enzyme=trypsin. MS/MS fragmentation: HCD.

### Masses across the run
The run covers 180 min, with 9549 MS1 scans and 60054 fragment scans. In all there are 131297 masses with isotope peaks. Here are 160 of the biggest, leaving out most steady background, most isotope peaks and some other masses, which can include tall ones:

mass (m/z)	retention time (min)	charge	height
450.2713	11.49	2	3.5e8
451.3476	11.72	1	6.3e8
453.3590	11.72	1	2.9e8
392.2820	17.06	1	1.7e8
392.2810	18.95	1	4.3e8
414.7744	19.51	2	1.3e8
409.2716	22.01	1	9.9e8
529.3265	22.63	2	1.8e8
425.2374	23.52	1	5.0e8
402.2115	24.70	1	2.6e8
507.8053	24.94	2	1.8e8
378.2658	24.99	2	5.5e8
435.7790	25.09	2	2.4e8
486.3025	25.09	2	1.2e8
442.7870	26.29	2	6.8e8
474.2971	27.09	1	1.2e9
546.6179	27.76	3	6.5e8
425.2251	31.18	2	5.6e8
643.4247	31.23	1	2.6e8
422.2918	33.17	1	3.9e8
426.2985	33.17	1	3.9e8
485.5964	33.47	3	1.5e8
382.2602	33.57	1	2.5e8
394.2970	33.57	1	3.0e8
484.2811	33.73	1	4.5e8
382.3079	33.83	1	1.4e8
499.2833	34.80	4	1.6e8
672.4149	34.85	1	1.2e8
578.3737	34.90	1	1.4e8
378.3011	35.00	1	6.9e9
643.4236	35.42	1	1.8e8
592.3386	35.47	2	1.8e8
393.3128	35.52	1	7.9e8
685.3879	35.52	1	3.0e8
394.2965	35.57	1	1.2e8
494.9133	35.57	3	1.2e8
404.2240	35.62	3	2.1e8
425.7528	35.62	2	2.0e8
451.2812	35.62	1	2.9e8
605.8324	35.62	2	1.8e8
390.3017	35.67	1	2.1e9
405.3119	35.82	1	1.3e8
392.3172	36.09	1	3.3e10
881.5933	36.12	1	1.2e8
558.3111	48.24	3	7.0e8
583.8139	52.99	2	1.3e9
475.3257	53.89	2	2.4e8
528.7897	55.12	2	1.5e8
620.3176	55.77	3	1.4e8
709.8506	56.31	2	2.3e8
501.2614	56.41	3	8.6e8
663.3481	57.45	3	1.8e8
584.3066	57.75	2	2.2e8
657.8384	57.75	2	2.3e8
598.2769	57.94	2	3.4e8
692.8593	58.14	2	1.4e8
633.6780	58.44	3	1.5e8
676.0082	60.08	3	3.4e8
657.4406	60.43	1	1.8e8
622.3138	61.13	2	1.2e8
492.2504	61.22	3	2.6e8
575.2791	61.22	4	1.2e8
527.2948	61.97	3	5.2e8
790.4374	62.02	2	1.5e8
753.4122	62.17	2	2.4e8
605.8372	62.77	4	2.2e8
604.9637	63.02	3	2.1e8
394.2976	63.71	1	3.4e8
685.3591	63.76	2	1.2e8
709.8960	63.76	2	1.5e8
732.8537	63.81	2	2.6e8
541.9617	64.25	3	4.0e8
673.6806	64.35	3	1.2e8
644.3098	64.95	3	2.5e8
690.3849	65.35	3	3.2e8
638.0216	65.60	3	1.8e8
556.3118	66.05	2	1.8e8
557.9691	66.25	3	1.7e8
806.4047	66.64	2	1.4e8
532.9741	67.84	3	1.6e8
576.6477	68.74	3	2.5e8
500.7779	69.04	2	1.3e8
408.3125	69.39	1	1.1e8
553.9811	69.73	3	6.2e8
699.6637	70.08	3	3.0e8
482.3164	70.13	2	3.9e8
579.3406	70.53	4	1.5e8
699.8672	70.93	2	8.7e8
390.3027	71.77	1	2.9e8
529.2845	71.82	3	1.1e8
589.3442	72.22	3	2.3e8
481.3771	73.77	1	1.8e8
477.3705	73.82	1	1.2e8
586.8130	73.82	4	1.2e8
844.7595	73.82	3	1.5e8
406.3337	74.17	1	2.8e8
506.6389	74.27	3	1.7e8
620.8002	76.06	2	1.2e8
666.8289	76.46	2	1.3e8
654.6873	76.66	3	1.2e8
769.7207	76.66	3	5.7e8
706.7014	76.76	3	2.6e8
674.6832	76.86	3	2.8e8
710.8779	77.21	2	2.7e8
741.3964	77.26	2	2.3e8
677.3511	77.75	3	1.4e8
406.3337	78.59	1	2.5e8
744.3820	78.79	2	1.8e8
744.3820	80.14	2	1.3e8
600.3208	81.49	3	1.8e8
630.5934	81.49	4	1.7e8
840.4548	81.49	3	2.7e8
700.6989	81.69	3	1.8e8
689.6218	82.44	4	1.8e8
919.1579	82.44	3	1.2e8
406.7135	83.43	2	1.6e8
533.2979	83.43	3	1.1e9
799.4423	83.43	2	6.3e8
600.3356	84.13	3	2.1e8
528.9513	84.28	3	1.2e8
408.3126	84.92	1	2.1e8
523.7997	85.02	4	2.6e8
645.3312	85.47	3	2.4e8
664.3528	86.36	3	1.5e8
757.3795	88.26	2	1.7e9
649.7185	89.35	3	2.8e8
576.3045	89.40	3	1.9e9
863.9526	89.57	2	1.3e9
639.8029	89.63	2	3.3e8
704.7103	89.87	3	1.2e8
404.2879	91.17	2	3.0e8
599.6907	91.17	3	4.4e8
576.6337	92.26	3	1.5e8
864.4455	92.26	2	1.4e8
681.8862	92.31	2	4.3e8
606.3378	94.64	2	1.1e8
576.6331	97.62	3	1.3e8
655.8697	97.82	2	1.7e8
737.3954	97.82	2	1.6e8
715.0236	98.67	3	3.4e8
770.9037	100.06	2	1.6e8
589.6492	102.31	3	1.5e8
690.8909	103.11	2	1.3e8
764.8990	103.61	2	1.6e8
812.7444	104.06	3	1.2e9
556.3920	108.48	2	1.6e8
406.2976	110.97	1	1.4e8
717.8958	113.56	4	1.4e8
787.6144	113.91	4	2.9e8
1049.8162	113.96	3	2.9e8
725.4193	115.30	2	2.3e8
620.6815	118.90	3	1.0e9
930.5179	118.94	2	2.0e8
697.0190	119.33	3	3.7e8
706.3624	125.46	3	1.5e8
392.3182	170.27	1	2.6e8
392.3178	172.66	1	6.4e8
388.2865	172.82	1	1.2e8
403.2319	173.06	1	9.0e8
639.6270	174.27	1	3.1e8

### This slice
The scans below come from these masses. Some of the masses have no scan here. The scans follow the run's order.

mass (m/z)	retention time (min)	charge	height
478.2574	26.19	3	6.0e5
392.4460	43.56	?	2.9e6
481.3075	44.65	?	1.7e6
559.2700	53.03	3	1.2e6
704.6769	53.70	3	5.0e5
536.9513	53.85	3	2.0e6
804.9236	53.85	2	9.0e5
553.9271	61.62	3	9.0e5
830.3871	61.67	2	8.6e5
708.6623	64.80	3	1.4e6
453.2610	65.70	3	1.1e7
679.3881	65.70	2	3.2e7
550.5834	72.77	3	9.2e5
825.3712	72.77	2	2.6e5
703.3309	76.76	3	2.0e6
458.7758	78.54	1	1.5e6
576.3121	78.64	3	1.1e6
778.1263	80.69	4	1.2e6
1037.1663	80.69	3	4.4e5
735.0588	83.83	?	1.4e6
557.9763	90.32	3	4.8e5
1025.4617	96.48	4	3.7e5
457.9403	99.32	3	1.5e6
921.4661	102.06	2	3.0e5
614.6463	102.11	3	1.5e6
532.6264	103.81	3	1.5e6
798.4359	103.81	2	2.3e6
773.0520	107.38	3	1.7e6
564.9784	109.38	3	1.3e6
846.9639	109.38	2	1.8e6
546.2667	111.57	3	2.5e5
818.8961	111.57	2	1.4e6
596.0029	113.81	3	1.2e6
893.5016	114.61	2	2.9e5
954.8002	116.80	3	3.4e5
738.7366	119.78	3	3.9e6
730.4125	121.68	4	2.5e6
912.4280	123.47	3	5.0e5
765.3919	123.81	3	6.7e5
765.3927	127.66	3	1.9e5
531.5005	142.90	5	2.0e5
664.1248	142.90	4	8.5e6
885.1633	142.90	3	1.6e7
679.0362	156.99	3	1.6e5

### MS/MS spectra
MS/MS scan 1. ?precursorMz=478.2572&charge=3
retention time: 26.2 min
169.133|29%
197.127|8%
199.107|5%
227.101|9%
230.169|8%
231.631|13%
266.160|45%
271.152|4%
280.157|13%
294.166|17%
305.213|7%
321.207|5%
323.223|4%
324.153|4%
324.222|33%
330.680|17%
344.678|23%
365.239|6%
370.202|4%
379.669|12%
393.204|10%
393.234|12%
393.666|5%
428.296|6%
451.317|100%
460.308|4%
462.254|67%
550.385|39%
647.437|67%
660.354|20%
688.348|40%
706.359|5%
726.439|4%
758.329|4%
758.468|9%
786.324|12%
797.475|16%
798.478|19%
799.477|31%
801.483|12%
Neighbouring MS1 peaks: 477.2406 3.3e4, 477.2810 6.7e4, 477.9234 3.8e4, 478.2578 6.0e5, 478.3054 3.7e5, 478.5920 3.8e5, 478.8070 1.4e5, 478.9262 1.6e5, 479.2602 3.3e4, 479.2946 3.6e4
Peptide: (tmtpro)-ENS(ph)APVK(tmtpro) (0.45) / (tmtpro)-GES(ph)QPVK(tmtpro) (0.15)
What each peak is for the leading candidate:
451.317,y1
647.437,y3
688.348,b4-H3PO4
550.385,y2
324.222,y3++
786.324,b4
305.213,tag ion

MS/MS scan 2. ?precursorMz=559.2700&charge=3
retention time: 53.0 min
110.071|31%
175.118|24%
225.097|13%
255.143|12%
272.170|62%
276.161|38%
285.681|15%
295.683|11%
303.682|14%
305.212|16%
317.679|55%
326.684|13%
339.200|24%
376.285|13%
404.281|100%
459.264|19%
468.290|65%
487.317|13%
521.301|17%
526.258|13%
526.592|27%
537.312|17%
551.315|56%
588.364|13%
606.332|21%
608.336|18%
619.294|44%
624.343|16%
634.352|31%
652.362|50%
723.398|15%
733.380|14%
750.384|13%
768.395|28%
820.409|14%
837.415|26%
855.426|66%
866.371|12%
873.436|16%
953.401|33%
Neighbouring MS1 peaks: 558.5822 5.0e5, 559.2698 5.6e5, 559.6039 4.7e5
Peptide: (tmtpro)-VM(ox)TASGSSS(ph)PVPR (0.95)
What each peak is:
404.281,b1
855.426,y9-H3PO4
468.290,y4
272.170,y2
551.315,b2
652.362,b3
953.401,y9
634.352,b3-H2O
768.395,y8-H3PO4
175.118,y1
537.312,y5-H3PO4
305.212,tag ion
624.343,y6-H3PO4
723.398,b4
588.364,b3-CH4SO
376.285,a1
487.317,b2-CH4SO
866.371,y8
255.143,y2-NH3

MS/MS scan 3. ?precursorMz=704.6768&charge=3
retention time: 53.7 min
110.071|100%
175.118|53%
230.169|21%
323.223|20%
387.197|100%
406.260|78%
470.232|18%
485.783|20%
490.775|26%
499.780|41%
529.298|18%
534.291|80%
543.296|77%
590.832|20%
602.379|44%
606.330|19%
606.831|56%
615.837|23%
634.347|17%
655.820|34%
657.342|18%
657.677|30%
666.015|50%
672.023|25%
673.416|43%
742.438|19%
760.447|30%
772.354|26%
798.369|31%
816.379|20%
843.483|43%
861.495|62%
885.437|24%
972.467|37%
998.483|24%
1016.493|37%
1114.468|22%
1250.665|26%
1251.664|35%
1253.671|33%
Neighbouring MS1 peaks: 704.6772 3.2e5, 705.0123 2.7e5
Peptide: (tmtpro)-TPVASTHSISSATT(ph)PDR (0.65) / (tmtpro)-TPVASTHSIS(ph)SATTPDR (0.25) / (tmtpro)-TPVASTHS(ph)ISSATTPDR (0.05)
What each peak is for the leading candidate:
110.071,immonium H
387.197,y3
534.291,b8-H2O++
406.260,b1
543.296,b8++
861.495,b6
175.118,y1
602.379,b3
843.483,b6-H2O
673.416,b4
499.780,b7++
1016.493,y10-H3PO4
760.447,b5
490.775,b7-H2O++
672.023,precursor-H3PO4+++
1114.468,y10
590.832,b9-H2O++
816.379,y8-H3PO4
742.438,b5-H2O
470.232,y4-H3PO4
634.347,b10-H2O++

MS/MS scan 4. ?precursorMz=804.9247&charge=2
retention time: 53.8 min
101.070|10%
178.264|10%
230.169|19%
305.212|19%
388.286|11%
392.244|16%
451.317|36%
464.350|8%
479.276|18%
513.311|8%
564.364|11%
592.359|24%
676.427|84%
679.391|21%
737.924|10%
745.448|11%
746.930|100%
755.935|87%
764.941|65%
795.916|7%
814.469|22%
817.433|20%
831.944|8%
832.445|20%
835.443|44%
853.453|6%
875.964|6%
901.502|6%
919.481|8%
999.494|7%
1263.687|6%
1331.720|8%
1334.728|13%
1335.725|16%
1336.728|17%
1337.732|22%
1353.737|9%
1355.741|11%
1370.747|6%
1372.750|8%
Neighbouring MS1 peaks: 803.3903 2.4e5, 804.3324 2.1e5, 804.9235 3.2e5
Peptide: (tmtpro)-SSISSS(ph)PQK(tmtpro) (0.95)
What each peak is:
755.935,precursor-H3PO4++
676.427,y3
835.443,b6-H3PO4
451.317,y1
592.359,b3
679.391,b4
305.212,tag ion
479.276,b2
392.244,b1
564.364,a3
745.448,y4-H3PO4
101.070,immonium Q
795.916,precursor-H2O++

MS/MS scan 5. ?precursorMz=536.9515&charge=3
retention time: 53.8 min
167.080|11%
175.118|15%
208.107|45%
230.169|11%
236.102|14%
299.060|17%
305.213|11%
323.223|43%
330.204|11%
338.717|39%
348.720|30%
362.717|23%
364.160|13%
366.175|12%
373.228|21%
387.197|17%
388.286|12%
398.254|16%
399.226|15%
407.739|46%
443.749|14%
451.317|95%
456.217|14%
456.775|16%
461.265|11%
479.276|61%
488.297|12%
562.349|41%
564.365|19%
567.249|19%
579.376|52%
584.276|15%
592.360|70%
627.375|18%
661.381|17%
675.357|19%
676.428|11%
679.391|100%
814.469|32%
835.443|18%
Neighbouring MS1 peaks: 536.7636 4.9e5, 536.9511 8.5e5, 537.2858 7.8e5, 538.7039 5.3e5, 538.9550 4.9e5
The same neutral mass as scan 4, in a different charge state and at about the same time. Recurring here: scan 4's b2, b3, b4, y1 and y3.
Peptide: (tmtpro)-SSISSS(ph)PQK(tmtpro) (0.95)
What each peak is:
679.391,b4
451.317,y1
592.360,b3
479.276,b2
579.376,y2
562.349,y2-NH3
338.717,y3++
373.228,y4-H3PO4++
564.365,a3
835.443,b6-H3PO4
661.381,b4-H2O
305.213,tag ion
676.428,y3
461.265,b2-H2O
330.204,y3-NH3++

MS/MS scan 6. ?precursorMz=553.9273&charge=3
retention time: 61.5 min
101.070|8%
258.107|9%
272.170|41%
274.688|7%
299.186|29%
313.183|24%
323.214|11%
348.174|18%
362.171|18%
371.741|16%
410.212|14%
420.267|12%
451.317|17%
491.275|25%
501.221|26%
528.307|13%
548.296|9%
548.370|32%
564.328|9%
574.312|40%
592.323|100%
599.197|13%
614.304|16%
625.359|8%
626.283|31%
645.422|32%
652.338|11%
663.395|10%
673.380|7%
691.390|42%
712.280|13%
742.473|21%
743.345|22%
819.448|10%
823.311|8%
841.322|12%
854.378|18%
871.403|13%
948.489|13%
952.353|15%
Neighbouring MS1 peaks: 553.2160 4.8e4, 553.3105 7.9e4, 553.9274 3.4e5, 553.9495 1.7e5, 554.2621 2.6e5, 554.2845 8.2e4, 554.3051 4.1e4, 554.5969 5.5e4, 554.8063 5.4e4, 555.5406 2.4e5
Peptide: (tmtpro)-GETVQEIC(cam)S(ph)PR (0.99)
What each peak is:
592.323,b3
691.390,b4
272.170,y2
574.312,b3-H2O
501.221,y4-H3PO4
491.275,b2
743.345,y6-H3PO4
614.304,y5-H3PO4
952.353,y7-NH3
599.197,y4
948.489,b6
712.280,y5
871.403,y7-H3PO4
841.322,y6
663.395,a4
819.448,b5
564.328,a3
258.107,internal QE
823.311,y6-H2O
101.070,immonium Q
673.380,b4-H2O

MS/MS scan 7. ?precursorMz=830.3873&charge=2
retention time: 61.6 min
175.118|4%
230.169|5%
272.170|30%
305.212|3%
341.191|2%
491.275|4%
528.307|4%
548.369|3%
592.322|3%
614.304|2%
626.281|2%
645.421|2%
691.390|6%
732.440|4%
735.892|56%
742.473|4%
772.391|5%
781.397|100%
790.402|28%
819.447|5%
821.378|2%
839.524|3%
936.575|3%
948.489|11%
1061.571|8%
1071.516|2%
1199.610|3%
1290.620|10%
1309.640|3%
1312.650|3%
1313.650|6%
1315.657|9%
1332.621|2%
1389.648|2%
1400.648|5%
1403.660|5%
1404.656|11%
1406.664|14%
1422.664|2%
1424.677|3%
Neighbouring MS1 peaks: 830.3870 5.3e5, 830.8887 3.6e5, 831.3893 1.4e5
The same neutral mass as scan 6, at another charge and at about the same time. Shared peaks include that scan's b2, b3, b4, b5, b6 and y2.
Peptide: (tmtpro)-GETVQEIC(cam)S(ph)PR (0.99)
What each peak is:
781.397,precursor-H3PO4++
272.170,y2
948.489,b6
1290.620,b9-H3PO4
1061.571,b7
691.390,b4
819.447,b5
175.118,y1
491.275,b2
592.322,b3
305.212,tag ion
1071.516,y9-H3PO4
614.304,y5-H3PO4
821.378,precursor-H2O++
341.191,y3-H3PO4

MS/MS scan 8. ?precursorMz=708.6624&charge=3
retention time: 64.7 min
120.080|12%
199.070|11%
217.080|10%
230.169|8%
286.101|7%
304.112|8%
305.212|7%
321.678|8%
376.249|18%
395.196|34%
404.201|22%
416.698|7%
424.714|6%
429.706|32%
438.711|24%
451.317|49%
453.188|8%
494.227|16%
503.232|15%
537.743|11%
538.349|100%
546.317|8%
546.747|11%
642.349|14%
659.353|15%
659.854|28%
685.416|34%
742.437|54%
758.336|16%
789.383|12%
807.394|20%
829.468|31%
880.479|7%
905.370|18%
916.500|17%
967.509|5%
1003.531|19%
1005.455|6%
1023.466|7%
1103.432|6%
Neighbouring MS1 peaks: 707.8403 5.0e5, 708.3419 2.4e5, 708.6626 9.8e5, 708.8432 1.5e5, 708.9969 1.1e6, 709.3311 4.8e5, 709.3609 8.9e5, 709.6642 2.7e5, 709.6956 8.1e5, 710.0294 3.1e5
Peptide: (tmtpro)-ATS(ph)GGM(ox)SESSSGFSK(tmtpro) (0.70) / (tmtpro)-AT(ph)SGGM(ox)SESSSGFSK(tmtpro) (0.25)
What each peak is for the leading candidate:
538.349,y2
742.437,y4
451.317,y1
685.416,y3
829.468,y5
807.394,b6-H3PO4
1003.531,y7
905.370,b6
376.249,b1
916.500,y6
758.336,b5
120.080,immonium F
199.070,internal SE-H2O
217.080,internal SE
304.112,internal SES
546.317,b3-H3PO4
305.212,tag ion
1023.466,b8-H3PO4
286.101,internal SES-H2O
1103.432,b8-H2O

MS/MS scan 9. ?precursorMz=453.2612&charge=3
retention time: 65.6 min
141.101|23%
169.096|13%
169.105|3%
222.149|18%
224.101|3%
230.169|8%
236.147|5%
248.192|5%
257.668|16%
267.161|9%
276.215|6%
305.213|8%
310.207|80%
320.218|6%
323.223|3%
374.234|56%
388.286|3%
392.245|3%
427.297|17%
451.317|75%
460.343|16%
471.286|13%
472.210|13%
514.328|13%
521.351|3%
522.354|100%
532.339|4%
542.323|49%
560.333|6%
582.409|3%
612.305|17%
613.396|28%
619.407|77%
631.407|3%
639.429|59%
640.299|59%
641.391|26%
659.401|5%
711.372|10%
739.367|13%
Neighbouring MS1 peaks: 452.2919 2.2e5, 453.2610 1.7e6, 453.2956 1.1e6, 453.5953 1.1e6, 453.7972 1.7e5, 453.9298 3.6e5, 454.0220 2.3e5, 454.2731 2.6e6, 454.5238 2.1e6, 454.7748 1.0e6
Peptide: (tmtpro)-S(ph)PAVPAK(tmtpro) (0.99)
What each peak is:
522.354,y2
310.207,y3++
619.407,y3
451.317,y1
640.299,b3
542.323,b3-H3PO4
641.391,b4-H3PO4
141.101,internal PA-CO
612.305,a3
169.096,internal PA
471.286,b2-H3PO4
739.367,b4
472.210,b1
711.372,a4
305.213,tag ion

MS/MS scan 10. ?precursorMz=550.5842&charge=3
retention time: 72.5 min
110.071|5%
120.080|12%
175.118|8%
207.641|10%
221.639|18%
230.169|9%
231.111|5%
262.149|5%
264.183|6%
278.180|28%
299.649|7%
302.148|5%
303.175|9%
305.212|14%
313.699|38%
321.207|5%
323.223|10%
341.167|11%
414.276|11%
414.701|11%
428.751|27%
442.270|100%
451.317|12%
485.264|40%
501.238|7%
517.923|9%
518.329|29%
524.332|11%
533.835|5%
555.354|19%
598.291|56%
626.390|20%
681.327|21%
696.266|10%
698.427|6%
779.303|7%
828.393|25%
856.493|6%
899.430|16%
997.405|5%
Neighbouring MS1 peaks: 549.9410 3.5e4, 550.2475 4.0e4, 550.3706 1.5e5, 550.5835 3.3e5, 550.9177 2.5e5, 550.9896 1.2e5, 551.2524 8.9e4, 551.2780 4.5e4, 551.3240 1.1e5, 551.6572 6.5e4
Peptide: (tmtpro)-HIAFT(ph)PES(ph)QR (0.99)
What each peak is:
442.270,b1
598.291,y5-H3PO4
313.699,b3++
278.180,b2++
428.751,b5-H3PO4++
626.390,b3
555.354,b2
221.639,b1++
305.212,tag ion
120.080,immonium F
414.276,a1
696.266,y5
517.923,precursor-H3PO4+++
303.175,y2
175.118,y1
501.238,y4-H3PO4
299.649,y5-H3PO4++
779.303,y6-H3PO4
856.493,b5-H3PO4
110.071,immonium H
997.405,y8-H3PO4

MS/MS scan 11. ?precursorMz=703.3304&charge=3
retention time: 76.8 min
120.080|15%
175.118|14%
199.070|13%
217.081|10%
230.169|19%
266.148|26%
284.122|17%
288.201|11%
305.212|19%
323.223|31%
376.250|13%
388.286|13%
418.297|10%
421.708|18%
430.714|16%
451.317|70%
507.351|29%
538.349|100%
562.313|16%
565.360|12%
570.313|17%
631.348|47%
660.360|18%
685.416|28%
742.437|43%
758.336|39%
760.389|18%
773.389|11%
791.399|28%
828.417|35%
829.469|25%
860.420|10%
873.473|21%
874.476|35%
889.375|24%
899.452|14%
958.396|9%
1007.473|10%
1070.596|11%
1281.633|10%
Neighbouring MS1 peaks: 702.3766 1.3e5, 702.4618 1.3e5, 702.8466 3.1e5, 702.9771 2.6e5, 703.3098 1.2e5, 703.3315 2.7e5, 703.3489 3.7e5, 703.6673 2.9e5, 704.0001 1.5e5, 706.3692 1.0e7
Peptide: (tmtpro)-ATS(ph)GGMSESSSGFSK(tmtpro) (0.70) / (tmtpro)-AT(ph)SGGMSESSSGFSK(tmtpro) (0.25)
What each peak is for the leading candidate:
538.349,y2
451.317,y1
742.437,y4
758.336,b5
791.399,b6-H3PO4
685.416,y3
829.469,y5
889.375,b6
305.212,tag ion
660.360,b5-H3PO4
120.080,immonium F
376.250,b1
199.070,internal SE-H2O
217.081,internal SE
1007.473,b8-H3PO4
958.396,b7-H2O

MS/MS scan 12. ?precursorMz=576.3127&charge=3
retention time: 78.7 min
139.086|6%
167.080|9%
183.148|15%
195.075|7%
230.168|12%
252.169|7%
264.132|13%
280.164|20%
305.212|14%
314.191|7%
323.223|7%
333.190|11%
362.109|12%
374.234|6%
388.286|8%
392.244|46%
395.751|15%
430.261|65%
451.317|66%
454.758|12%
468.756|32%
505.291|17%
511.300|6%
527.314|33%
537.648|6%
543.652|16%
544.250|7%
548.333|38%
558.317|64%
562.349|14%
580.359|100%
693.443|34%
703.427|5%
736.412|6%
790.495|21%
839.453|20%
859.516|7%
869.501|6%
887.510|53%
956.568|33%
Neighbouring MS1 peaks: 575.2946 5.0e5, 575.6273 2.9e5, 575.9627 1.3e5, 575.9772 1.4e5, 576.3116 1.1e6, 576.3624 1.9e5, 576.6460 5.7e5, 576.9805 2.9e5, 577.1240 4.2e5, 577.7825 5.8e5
Peptide: (tmtpro)-SPSPPS(ph)PIEK(tmtpro) (0.45) / (tmtpro)-SPSPPS(ph)PLEK(tmtpro) (0.45) / (tmtpro)-SPS(ph)PPSPIEK(tmtpro) (0.10)
What each peak is for the leading candidate:
580.359,y2
451.317,y1
430.261,y5-H3PO4++
558.317,b3-H2O
392.244,b1
548.333,a3
693.443,y3
956.568,y6-H3PO4
527.314,y7-H3PO4++
790.495,y4
839.453,b6-H3PO4
543.652,precursor-H3PO4+++
395.751,y4++
305.212,tag ion
562.349,y2-H2O
362.109,internal PPS(ph)
859.516,y5-H3PO4

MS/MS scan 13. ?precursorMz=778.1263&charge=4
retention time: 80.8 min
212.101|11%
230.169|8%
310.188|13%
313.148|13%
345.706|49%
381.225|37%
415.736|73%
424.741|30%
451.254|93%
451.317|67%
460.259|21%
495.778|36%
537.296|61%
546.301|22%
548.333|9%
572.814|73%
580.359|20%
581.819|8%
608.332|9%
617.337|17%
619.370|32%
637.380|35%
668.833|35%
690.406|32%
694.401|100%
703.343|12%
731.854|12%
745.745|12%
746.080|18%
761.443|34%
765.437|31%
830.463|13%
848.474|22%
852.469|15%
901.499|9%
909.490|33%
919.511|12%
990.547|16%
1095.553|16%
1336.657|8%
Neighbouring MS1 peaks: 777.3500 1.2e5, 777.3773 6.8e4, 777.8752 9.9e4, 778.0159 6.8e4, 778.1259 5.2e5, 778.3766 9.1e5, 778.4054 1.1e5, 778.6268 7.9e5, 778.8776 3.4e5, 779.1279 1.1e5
Peptide: (tmtpro)-AATAAASAATAASAASGS(ph)PGSGEGSAGGEK(tmtpro) (0.95)
What each peak is:
694.401,y4
451.317,y1
637.380,y3
668.833,y12++
761.443,b6
909.490,y7
619.370,b4
690.406,b5
765.437,y5
848.474,b7
580.359,y2
990.547,b9
1095.553,y9
852.469,y6
310.188,y3-H2O++
830.463,b7-H2O
703.343,y13-H3PO4++
919.511,b8
731.854,y14-H3PO4++
901.499,b8-H2O
548.333,b3
1336.657,y12

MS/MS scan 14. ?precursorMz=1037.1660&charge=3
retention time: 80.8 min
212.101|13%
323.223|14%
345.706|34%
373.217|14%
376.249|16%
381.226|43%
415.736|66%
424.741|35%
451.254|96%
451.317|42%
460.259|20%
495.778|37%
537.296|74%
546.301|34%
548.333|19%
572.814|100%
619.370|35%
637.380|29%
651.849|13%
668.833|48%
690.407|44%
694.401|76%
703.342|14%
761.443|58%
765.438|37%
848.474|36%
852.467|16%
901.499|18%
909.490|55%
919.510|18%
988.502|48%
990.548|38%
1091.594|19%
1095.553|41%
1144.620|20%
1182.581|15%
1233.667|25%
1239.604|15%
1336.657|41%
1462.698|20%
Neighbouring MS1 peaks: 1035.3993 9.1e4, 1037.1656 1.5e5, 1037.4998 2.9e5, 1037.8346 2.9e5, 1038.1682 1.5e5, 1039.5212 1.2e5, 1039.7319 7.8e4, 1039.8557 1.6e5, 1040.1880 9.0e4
The same neutral mass as scan 13, at another charge and at about the same time. Recurring here: that scan's y3, y4, y5, y6, y7, y9, y12 and y12++.
Peptide: (tmtpro)-AATAAASAATAASAASGS(ph)PGSGEGSAGGEK(tmtpro) (0.70) / (tmtpro)-AATAAASAATAAS(ph)AASGSPGSGEGSAGGEK(tmtpro) (0.25)
What each peak is for the leading candidate:
694.401,y4
761.443,b6
909.490,y7
668.833,y12++
690.407,b5
451.317,y1
1095.553,y9
1336.657,y12
990.548,b9
765.438,y5
848.474,b7
619.370,b4
637.380,y3
1233.667,b12
1144.620,b11-H2O
1462.698,y14-H3PO4
548.333,b3
1091.594,b10
901.499,b8-H2O
919.510,b8
852.467,y6
376.249,b1
1239.604,y11
1182.581,y10
703.342,y13-H3PO4++

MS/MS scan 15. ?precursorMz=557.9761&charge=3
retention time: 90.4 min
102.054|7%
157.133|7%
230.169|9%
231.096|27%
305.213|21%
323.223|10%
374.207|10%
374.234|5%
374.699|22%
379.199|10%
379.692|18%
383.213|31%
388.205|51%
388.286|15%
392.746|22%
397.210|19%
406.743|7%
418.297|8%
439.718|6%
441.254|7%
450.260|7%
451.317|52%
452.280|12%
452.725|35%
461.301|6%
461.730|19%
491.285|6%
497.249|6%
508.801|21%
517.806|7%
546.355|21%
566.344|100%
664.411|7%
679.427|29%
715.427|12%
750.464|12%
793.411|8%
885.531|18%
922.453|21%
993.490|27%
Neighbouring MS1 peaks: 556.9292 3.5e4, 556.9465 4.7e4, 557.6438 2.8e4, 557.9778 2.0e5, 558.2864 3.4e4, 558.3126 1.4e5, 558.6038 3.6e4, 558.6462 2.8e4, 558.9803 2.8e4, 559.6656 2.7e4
Peptide: (tmtpro)-FNGS(-h2o)TEALDK(tmtpro) (0.50) / (tmtpro)-FNGST(-h2o)EALDK(tmtpro) (0.35)
What each peak is for the leading candidate:
566.344,y2
451.317,y1
679.427,y3
993.490,b7
922.453,b6
305.213,tag ion
452.280,b1
750.464,y4
793.411,b5
102.054,immonium E

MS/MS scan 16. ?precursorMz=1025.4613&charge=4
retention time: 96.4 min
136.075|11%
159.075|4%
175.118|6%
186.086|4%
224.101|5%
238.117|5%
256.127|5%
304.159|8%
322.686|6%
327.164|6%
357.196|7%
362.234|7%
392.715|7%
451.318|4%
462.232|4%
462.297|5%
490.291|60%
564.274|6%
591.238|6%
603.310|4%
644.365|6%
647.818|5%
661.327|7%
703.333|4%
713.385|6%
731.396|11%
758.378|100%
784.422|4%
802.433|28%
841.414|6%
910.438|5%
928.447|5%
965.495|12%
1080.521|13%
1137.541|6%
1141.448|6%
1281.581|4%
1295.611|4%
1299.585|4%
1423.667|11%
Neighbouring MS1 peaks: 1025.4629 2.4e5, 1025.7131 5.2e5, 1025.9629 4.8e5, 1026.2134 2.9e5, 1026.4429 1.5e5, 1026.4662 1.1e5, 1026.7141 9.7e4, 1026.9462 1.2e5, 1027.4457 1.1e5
Peptide: (tmtpro)-GQPGSAYDGTGQPSAAYLSM(ox)SQGAVANANST(ph)PPPYER with an M+1 precursor (0.75) / (tmtpro)-GQPGSAYDGTGQPSAAYLSM(ox)SQGAVANANS(ph)TPPPYER with an M+1 precursor (0.05)
What each peak is for the leading candidate:
758.378,y6
490.291,b2
802.433,b6
1080.521,b8
965.495,b7
136.075,immonium Y
731.396,b5
1423.667,b12
304.159,y2
661.327,y5
362.234,b1
644.365,b4
327.164,internal PSAA
841.414,y7-H3PO4
1137.541,b9
175.118,y1
564.274,y4
713.385,b5-H2O
591.238,internal PGSAYD
256.127,internal PSA
238.117,internal PSA-H2O
462.297,a2
928.447,y8-H3PO4
784.422,b6-H2O
603.310,internal PSAAYL
186.086,internal GQ
1295.611,b11
159.075,internal SA

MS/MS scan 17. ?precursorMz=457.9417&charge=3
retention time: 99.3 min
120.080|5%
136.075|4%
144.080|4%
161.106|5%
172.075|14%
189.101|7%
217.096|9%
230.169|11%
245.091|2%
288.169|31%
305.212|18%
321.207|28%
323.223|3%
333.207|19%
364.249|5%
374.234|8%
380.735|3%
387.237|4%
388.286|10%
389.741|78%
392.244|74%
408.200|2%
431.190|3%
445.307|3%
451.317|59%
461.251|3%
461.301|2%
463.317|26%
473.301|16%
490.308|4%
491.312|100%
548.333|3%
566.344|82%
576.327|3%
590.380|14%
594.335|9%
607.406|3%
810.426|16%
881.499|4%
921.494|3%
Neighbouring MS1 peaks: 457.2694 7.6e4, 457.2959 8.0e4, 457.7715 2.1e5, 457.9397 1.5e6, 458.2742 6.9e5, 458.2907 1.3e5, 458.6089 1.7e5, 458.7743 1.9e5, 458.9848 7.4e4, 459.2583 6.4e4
Peptide: (tmtpro)-SVVS(-h2o)FDK(tmtpro) (0.90)
What each peak is:
491.312,b2
566.344,y2
392.244,b1
451.317,y1
463.317,a2
305.212,tag ion
473.301,b2-H2O
590.380,b3
217.096,internal S(-h2o)F
189.101,internal S(-h2o)F-CO
364.249,a1
120.080,immonium F
881.499,y5
548.333,y2-H2O
431.190,internal VS(-h2o)FD
921.494,b6

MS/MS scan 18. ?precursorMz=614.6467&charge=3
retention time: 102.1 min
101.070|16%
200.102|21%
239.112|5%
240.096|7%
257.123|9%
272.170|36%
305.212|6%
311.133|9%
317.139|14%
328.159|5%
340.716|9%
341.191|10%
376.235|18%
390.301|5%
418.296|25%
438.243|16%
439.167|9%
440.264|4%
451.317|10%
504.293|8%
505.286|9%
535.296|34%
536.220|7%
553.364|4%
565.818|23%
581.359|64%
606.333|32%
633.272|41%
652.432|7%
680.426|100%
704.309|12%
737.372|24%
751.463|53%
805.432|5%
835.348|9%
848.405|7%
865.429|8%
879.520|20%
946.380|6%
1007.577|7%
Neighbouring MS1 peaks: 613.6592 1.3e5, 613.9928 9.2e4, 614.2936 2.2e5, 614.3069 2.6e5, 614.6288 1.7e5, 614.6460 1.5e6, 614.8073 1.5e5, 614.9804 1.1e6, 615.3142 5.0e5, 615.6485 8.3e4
Peptide: (tmtpro)-LYVAQQMAPPS(ph)PR (0.99)
What each peak is:
680.426,b3
581.359,b2
751.463,b4
633.272,y5
272.170,y2
535.296,y5-H3PO4
606.333,y6-H3PO4
418.296,b1
737.372,y7-H3PO4
200.102,internal AQ
879.520,b5
438.243,y4-H3PO4
101.070,immonium Q
317.139,y5++
704.309,y6
341.191,y3-H3PO4
835.348,y7
439.167,y3
257.123,internal QQ
865.429,y8-H3PO4
652.432,a3
536.220,y4
1007.577,b6
946.380,y8-NH3
305.212,tag ion
328.159,internal AQQ
390.301,a1
553.364,a2

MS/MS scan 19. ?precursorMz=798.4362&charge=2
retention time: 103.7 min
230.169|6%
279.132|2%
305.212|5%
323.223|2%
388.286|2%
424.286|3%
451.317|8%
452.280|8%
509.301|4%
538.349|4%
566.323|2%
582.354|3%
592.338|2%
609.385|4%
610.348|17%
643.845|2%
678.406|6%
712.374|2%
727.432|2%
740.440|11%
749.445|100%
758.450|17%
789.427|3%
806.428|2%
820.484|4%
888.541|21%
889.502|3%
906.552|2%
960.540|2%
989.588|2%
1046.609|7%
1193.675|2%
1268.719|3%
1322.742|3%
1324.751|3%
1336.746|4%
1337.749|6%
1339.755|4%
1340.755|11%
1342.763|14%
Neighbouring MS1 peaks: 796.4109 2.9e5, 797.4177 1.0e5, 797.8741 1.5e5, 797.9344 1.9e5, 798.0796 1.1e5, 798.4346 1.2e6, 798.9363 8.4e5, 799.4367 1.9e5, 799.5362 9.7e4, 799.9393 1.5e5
Peptide: (tmtpro)-FGTPLS(ph)ASK(tmtpro) (0.99)
What each peak is:
749.445,precursor-H3PO4++
888.541,y6-H3PO4
610.348,b3
451.317,y1
452.280,b1
1046.609,y8-H3PO4
678.406,y4-H3PO4
305.212,tag ion
609.385,y3
509.301,b2
538.349,y2
820.484,b5
582.354,a3
789.427,precursor-H2O++
889.502,b6-H3PO4
424.286,a1
960.540,b7-H3PO4
989.588,y7-H3PO4
592.338,b3-H2O

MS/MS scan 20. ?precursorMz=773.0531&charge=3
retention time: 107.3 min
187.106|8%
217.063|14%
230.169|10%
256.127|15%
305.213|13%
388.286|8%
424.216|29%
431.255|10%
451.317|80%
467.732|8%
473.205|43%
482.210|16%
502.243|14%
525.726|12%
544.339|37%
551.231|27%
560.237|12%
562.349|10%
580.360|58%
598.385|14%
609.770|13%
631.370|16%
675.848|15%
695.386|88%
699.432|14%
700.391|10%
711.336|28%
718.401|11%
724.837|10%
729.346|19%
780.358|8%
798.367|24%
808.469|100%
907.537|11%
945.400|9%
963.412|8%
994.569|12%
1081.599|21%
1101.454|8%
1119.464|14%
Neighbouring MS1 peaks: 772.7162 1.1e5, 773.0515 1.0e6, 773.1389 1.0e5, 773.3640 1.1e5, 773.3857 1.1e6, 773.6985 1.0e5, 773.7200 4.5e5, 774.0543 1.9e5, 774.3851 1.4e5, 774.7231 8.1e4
Peptide: (tmtpro)-GS(ph)ISSM(ox)SSVSSVLDEK(tmtpro) (0.98)
What each peak is:
808.469,y4
695.386,y3
451.317,y1
580.360,y2
544.339,b3-H3PO4
711.336,b4-H2O
798.367,b5-H2O
1081.599,y7
729.346,b4
631.370,b4-H3PO4
1119.464,b8-H2O
305.213,tag ion
994.569,y6
907.537,y5
718.401,b5-H3PO4
562.349,y2-H2O
431.255,b2-H3PO4
945.400,b6-H2O
187.106,internal SV
963.412,b6

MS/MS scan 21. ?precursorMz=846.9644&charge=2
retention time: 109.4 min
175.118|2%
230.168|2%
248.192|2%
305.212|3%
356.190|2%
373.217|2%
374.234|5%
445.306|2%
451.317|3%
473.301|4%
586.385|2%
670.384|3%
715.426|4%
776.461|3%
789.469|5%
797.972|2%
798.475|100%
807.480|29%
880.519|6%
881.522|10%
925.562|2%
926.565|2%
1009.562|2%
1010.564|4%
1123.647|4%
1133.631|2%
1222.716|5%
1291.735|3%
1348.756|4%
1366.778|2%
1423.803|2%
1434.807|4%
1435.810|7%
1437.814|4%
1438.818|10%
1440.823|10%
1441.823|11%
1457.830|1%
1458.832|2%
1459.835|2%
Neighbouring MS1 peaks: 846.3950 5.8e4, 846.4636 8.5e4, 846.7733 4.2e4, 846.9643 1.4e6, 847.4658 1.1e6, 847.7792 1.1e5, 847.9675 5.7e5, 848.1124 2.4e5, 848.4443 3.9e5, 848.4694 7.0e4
Peptide: (tmtpro)-S(ph)VIEPLPVTPTR (0.90)
What each peak is:
880.519,y8
715.426,b4-H3PO4
473.301,b2-H3PO4
305.212,tag ion
670.384,y6
356.190,y3-NH3
1009.562,y9
926.565,b6-H3PO4 isotope
925.562,b6-H3PO4
373.217,y3
586.385,b3-H3PO4
797.972,precursor-H3PO4++
175.118,y1

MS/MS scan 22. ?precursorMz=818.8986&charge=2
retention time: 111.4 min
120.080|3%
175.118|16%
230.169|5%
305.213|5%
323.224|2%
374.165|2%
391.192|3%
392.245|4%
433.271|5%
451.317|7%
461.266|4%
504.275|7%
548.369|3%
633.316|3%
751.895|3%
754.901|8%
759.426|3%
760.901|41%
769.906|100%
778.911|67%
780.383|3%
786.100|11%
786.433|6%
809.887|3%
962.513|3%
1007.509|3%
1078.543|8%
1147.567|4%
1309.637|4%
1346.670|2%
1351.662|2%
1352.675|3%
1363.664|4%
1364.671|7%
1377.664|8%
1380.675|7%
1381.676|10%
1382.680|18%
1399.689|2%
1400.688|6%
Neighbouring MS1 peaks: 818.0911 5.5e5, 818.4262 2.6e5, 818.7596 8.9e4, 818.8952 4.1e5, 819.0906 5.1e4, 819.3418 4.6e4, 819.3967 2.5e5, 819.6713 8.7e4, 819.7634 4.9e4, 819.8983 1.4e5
Peptide: (tmtpro)-SS(ph)ANLFEITDR (0.95)
What each peak is:
769.906,precursor-H3PO4++
175.118,y1
1078.543,y9
504.275,y4
305.213,tag ion
461.266,b2-H3PO4
392.245,b1
1147.567,y10-H3PO4
809.887,precursor-H2O++
780.383,y6
1007.509,y8
120.080,immonium F
759.426,b5-H3PO4
633.316,y5
391.192,y3
374.165,y3-NH3

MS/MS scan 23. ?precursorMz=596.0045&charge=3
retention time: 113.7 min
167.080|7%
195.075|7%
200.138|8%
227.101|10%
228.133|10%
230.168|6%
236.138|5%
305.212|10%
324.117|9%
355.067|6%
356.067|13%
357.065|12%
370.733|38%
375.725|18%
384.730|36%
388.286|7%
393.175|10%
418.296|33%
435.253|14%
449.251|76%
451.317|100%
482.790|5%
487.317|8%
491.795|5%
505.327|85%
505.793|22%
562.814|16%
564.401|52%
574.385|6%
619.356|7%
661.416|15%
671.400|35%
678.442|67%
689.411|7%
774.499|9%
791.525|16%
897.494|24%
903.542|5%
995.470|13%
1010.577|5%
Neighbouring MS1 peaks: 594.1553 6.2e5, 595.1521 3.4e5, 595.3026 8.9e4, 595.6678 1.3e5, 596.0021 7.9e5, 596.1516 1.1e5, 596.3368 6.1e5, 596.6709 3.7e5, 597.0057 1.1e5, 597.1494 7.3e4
Peptide: (tmtpro)-ISPS(ph)PELNLK(tmtpro) (0.90)
What each peak is:
451.317,y1
505.327,b2
678.442,y3
564.401,y2
671.400,b4-H3PO4
418.296,b1
897.494,b6-H3PO4
791.525,y4
661.416,y3-NH3
995.470,b6
305.212,tag ion
227.101,internal PE
228.133,internal LN
774.499,y4-NH3
200.138,internal LN-CO
487.317,b2-H2O
574.385,a3
903.542,y5-NH3
1010.577,b7-H3PO4

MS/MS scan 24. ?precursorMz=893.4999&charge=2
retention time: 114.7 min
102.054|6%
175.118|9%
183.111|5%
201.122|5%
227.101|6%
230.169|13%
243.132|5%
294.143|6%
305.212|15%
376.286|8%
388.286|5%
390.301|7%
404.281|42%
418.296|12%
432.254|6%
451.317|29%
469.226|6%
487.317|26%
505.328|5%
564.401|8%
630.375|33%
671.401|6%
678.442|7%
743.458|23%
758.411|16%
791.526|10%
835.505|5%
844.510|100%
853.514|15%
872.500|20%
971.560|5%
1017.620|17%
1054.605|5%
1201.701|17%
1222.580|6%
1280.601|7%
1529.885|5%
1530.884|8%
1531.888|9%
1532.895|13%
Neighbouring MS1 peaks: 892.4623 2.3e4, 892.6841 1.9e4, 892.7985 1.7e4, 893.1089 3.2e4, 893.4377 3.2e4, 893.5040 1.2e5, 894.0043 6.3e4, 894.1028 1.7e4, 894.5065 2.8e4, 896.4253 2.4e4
Same neutral mass as scan 23, at another charge. A modification may sit on another residue here, which would move the fragments between the two sites. Shared peaks include that scan's b1, y1, y2, y3 and y4.
Peptide: (tmtpro)-IS(ph)PSPELNLK(tmtpro) (0.65) / (tmtpro)-ISPS(ph)PELNLK(tmtpro) (0.35)
What each peak is for the leading candidate:
844.510,precursor-H3PO4++
451.317,y1
487.317,b2-H3PO4
1017.620,y6
1201.701,y8
305.212,tag ion
418.296,b1
791.526,y4
564.401,y2
678.442,y3
390.301,a1
102.054,immonium E
671.401,b4-H3PO4
227.101,internal PE
243.132,internal EL

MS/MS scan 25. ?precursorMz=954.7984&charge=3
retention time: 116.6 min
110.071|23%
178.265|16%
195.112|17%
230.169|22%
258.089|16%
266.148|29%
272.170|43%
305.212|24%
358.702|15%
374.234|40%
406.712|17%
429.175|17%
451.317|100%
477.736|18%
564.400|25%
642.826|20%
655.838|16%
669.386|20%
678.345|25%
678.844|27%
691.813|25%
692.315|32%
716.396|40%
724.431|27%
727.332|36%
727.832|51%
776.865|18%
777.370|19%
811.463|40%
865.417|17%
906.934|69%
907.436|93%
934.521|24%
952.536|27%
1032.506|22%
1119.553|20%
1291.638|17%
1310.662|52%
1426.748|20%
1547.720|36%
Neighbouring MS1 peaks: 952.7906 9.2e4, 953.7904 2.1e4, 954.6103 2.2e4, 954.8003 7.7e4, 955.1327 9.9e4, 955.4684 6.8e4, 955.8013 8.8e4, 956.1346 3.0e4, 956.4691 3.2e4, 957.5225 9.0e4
Peptide: (tmtpro)-S(ph)PPTPSVPPAPC(cam)TASATC(cam)SLLNPR (0.50) / (tmtpro)-SPPT(ph)PSVPPAPC(cam)TASATC(cam)SLLNPR (0.05)
What each peak is for the leading candidate:
907.436,y17++ isotope
906.934,y17++
272.170,y2
1547.720,y14
952.536,b7-H3PO4
305.212,tag ion
1032.506,b7-H2O
669.386,b4-H3PO4

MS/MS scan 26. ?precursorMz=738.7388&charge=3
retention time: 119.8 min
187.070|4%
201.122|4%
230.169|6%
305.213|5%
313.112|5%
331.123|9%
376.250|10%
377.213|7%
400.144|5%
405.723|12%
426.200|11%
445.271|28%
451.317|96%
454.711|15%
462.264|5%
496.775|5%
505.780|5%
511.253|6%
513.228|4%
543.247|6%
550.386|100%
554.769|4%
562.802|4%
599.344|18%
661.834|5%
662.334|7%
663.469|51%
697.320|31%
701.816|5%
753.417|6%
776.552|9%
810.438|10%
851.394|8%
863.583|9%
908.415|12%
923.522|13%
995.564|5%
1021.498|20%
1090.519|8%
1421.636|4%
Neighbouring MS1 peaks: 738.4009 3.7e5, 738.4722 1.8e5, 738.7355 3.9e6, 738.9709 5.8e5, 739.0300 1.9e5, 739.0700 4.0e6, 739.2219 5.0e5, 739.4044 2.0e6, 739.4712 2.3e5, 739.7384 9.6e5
Peptide: (tmtpro)-AS(ph)PGPGGLSGGESLLVK(tmtpro) (0.99)
What each peak is:
550.386,y2
451.317,y1
663.469,y3
697.320,b4
445.271,b2-H3PO4
1021.498,b8
599.344,b4-H3PO4
923.522,b8-H3PO4
908.415,b7
810.438,b7-H3PO4
376.250,b1
776.552,y4
331.123,internal SGGE
863.583,y5
1090.519,b9-H2O
851.394,b6
753.417,b6-H3PO4
543.247,b2
305.213,tag ion
201.122,internal LS
187.070,internal GE

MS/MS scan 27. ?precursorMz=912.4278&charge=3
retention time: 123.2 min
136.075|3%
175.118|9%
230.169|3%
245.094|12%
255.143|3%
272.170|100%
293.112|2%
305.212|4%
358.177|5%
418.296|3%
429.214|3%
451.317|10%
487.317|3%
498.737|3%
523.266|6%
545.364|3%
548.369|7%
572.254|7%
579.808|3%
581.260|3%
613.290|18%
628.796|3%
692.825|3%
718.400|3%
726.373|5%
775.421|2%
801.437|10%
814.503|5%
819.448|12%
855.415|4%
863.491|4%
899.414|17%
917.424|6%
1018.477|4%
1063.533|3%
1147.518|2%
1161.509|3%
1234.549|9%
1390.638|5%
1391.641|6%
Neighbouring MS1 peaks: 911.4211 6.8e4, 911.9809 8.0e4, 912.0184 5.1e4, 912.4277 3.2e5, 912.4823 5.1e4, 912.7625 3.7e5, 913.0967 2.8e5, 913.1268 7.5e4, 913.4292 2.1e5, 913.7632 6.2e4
Peptide: (tmtpro)-LS(ph)SSGTPM(ox)LAGVSEYELPEDPR (0.55) / (tmtpro)-LSS(ph)SGTPM(ox)LAGVSEYELPEDPR (0.20) / (tmtpro)-LSSS(ph)GTPM(ox)LAGVSEYELPEDPR (0.20)
What each peak is for the leading candidate:
272.170,y2
613.290,y5
899.414,b6-H2O
819.448,b6-H3PO4
245.094,internal PM(ox)
175.118,y1
1234.549,y10
917.424,b6
1391.641,y12 isotope
358.177,internal PM(ox)L
726.373,y6
1390.638,y12
1018.477,y8
305.212,tag ion
855.415,y7
429.214,internal PM(ox)LA
255.143,y2-NH3
487.317,b2-H3PO4
1063.533,b8-H3PO4
418.296,b1
136.075,immonium Y
718.400,b5-H3PO4
1161.509,b8
293.112,internal EY
1147.518,y9

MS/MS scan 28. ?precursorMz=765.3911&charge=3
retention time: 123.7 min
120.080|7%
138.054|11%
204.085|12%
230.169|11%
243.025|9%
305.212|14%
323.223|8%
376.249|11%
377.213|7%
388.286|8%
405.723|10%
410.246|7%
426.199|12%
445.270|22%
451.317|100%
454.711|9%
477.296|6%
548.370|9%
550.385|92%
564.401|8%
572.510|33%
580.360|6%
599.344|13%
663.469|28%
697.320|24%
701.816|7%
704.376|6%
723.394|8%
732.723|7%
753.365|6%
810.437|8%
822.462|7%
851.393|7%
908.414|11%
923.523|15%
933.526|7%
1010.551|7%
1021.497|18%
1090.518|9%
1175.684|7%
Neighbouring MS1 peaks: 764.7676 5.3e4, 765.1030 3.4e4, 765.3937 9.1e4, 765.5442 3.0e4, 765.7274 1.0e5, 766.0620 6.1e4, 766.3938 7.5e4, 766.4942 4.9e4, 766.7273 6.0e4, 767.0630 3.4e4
Relative to scan 26, the neutral mass is about 79.96 Da heavier. Shared peaks include scan 26's b1, b4, b6, b7, b8, y1, y2 and y3.
Peptide: (tmtpro)-AS(ph)PGPGGLSGGES(ph)LLVK(tmtpro) (0.90) / (tmtpro)-AS(ph)PGPGGLS(ph)GGESLLVK(tmtpro) (0.05)
What each peak is for the leading candidate:
451.317,y1
550.385,y2
663.469,y3
697.320,b4
445.270,b2-H3PO4
1021.497,b8
923.523,b8-H3PO4
305.212,tag ion
599.344,b4-H3PO4
908.414,b7
376.249,b1
1090.518,b9-H2O
810.437,b7-H3PO4
1175.684,y9-H3PO4
1010.551,b9-H3PO4
851.393,b6

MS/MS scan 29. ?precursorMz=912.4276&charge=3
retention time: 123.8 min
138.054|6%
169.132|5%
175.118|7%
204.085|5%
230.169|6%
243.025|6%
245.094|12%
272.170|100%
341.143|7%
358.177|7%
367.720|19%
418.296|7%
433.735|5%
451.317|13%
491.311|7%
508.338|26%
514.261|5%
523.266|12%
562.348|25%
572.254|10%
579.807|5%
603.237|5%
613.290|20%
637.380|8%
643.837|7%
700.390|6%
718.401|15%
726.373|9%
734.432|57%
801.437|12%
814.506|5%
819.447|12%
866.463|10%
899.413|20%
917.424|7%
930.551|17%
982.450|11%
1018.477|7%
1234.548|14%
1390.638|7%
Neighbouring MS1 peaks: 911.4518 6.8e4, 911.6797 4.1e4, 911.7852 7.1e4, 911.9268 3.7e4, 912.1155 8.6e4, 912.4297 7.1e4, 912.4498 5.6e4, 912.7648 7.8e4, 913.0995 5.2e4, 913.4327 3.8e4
Peptide: (tmtpro)-LS(ph)SSGTPM(ox)LAGVSEYELPEDPR (0.30) / (tmtpro)-LSS(ph)SGTPM(ox)LAGVSEYELPEDPR (0.30) / (tmtpro)-LSSS(ph)GTPM(ox)LAGVSEYELPEDPR (0.25)
What each peak is for the leading candidate:
272.170,y2
899.413,b6-H2O
613.290,y5
718.401,b5-H3PO4
1234.548,y10
819.447,b6-H3PO4
245.094,internal PM(ox)
726.373,y6
175.118,y1
1018.477,y8
1390.638,y12
917.424,b6
418.296,b1
358.177,internal PM(ox)L

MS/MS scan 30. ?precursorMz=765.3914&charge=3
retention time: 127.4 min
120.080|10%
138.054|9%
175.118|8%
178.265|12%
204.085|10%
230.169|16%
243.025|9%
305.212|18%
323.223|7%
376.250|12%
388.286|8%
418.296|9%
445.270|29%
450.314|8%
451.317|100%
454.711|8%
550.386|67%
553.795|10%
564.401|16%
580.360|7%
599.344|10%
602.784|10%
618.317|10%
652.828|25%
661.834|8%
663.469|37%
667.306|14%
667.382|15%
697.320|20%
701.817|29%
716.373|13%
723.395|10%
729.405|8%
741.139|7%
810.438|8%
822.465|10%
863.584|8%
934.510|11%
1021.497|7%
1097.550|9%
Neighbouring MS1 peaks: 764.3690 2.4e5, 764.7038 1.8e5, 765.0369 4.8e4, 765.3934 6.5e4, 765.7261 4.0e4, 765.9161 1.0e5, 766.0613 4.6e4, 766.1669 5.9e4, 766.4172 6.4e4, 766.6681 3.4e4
The same precursor as scan 28, but 4 min later. A modification may sit on another residue here, which would move the fragments between the two sites. The peaks in common include that scan's b1, b4, b8, y1, y2 and y3.
Peptide: (tmtpro)-AS(ph)PGPGGLS(ph)GGESLLVK(tmtpro) (0.98)
What each peak is:
451.317,y1
550.386,y2
663.469,y3
445.270,b2-H3PO4
697.320,b4
305.212,tag ion
376.250,b1
599.344,b4-H3PO4
810.438,b7-H3PO4
863.584,y5
1021.497,b8

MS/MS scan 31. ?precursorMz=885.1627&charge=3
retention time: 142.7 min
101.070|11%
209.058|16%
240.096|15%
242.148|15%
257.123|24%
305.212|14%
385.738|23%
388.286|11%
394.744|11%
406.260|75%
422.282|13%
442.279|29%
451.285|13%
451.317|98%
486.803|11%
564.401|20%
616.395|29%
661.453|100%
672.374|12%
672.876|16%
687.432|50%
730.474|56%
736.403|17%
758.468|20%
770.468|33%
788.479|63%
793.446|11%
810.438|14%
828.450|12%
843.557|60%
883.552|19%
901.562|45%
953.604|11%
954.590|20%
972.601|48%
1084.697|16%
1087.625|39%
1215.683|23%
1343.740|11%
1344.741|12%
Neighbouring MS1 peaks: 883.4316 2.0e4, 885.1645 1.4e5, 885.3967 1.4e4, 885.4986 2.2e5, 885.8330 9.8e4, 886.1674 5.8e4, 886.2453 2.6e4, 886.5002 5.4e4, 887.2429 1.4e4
Peptide: (tmtpro)-TPLATIADQQQLQLS(ph)PLK(tmtpro) (0.99)
What each peak is:
661.453,y3
451.317,y1
406.260,b1
788.479,b5
843.557,y5-H3PO4
730.474,y4-H3PO4
687.432,b4
972.601,b7
901.562,b6
1087.625,b8
770.468,b5-H2O
616.395,b3
257.123,internal QQ
1215.683,b9
564.401,y2
954.590,b7-H2O
883.552,b6-H2O
1084.697,y7-H3PO4
242.148,internal QL
305.212,tag ion
810.438,y4-H2O
422.282,y5-H3PO4++
1344.741,b10 isotope
828.450,y4
1343.740,b10
101.070,immonium Q

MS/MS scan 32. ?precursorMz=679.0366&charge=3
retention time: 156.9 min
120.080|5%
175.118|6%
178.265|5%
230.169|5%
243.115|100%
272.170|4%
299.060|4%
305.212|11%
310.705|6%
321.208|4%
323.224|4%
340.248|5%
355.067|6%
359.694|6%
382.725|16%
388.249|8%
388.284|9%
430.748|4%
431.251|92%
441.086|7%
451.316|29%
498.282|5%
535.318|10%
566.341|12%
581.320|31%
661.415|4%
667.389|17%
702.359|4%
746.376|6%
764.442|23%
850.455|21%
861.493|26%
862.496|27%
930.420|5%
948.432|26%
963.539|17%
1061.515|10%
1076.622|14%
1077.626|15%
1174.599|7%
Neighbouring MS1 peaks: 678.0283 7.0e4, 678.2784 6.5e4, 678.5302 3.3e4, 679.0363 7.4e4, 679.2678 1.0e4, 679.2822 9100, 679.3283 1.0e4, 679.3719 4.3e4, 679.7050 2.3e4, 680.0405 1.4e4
Peptide: (tmtpro)-T(ph)FISDLLPPTDK(tmtpro) (0.98)
What each peak is:
431.251,y5++
451.316,y1
862.496,y5 isotope
948.432,b5
861.493,y5
764.442,y4
850.455,b5-H3PO4
667.389,y3
963.539,b6-H3PO4
382.725,y4++
1077.626,b7-H3PO4 isotope
1076.622,b7-H3PO4
566.341,y2
305.212,tag ion
1061.515,b6
535.318,b2-H3PO4
1174.599,b7
746.376,b3
930.420,b5-H2O
120.080,immonium F

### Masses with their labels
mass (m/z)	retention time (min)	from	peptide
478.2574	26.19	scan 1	(tmtpro)-ENS(ph)APVK(tmtpro) (only a guess)
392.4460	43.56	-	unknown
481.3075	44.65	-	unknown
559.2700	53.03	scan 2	(tmtpro)-VM(ox)TASGSSS(ph)PVPR
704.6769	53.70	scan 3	(tmtpro)-TPVASTHSISSATT(ph)PDR (site uncertain)
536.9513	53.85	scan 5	(tmtpro)-SSISSS(ph)PQK(tmtpro)
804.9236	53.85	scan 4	(tmtpro)-SSISSS(ph)PQK(tmtpro)
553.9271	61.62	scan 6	(tmtpro)-GETVQEIC(cam)S(ph)PR
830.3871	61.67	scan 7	(tmtpro)-GETVQEIC(cam)S(ph)PR
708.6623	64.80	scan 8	(tmtpro)-ATS(ph)GGM(ox)SESSSGFSK(tmtpro) (site uncertain)
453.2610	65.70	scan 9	(tmtpro)-S(ph)PAVPAK(tmtpro)
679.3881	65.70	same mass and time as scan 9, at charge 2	(tmtpro)-S(ph)PAVPAK(tmtpro)
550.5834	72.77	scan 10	(tmtpro)-HIAFT(ph)PES(ph)QR
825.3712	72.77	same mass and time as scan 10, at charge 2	(tmtpro)-HIAFT(ph)PES(ph)QR
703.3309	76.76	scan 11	(tmtpro)-ATS(ph)GGMSESSSGFSK(tmtpro) (site uncertain)
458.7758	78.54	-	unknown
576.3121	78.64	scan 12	(tmtpro)-SPSPPS(ph)PIEK(tmtpro) (site uncertain)
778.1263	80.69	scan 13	(tmtpro)-AATAAASAATAASAASGS(ph)PGSGEGSAGGEK(tmtpro)
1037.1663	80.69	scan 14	(tmtpro)-AATAAASAATAASAASGS(ph)PGSGEGSAGGEK(tmtpro) (site uncertain)
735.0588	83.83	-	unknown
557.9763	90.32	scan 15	(tmtpro)-FNGS(-h2o)TEALDK(tmtpro) (site uncertain)
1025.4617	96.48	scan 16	(tmtpro)-GQPGSAYDGTGQPSAAYLSM(ox)SQGAVANANST(ph)PPPYER with an M+1 precursor (uncertain)
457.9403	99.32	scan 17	(tmtpro)-SVVS(-h2o)FDK(tmtpro)
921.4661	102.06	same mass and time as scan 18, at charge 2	(tmtpro)-LYVAQQMAPPS(ph)PR
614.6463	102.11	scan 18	(tmtpro)-LYVAQQMAPPS(ph)PR
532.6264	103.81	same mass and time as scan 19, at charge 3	(tmtpro)-FGTPLS(ph)ASK(tmtpro)
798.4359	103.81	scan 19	(tmtpro)-FGTPLS(ph)ASK(tmtpro)
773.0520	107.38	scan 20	(tmtpro)-GS(ph)ISSM(ox)SSVSSVLDEK(tmtpro)
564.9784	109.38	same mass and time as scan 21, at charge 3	(tmtpro)-S(ph)VIEPLPVTPTR
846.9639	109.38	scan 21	(tmtpro)-S(ph)VIEPLPVTPTR
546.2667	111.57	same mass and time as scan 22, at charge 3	(tmtpro)-SS(ph)ANLFEITDR
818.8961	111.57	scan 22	(tmtpro)-SS(ph)ANLFEITDR
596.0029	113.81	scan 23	(tmtpro)-ISPS(ph)PELNLK(tmtpro)
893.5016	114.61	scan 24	(tmtpro)-IS(ph)PSPELNLK(tmtpro) (site uncertain)
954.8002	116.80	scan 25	(tmtpro)-S(ph)PPTPSVPPAPC(cam)TASATC(cam)SLLNPR (uncertain)
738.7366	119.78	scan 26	(tmtpro)-AS(ph)PGPGGLSGGESLLVK(tmtpro)
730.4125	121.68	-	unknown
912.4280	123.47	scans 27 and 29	(tmtpro)-LS(ph)SSGTPM(ox)LAGVSEYELPEDPR (site uncertain)
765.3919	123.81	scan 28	(tmtpro)-AS(ph)PGPGGLSGGES(ph)LLVK(tmtpro) (site uncertain)
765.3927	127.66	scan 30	(tmtpro)-AS(ph)PGPGGLS(ph)GGESLLVK(tmtpro)
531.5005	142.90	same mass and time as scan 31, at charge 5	(tmtpro)-TPLATIADQQQLQLS(ph)PLK(tmtpro)
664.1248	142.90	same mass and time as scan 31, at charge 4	(tmtpro)-TPLATIADQQQLQLS(ph)PLK(tmtpro)
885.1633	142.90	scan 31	(tmtpro)-TPLATIADQQQLQLS(ph)PLK(tmtpro)
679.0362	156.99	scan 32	(tmtpro)-T(ph)FISDLLPPTDK(tmtpro)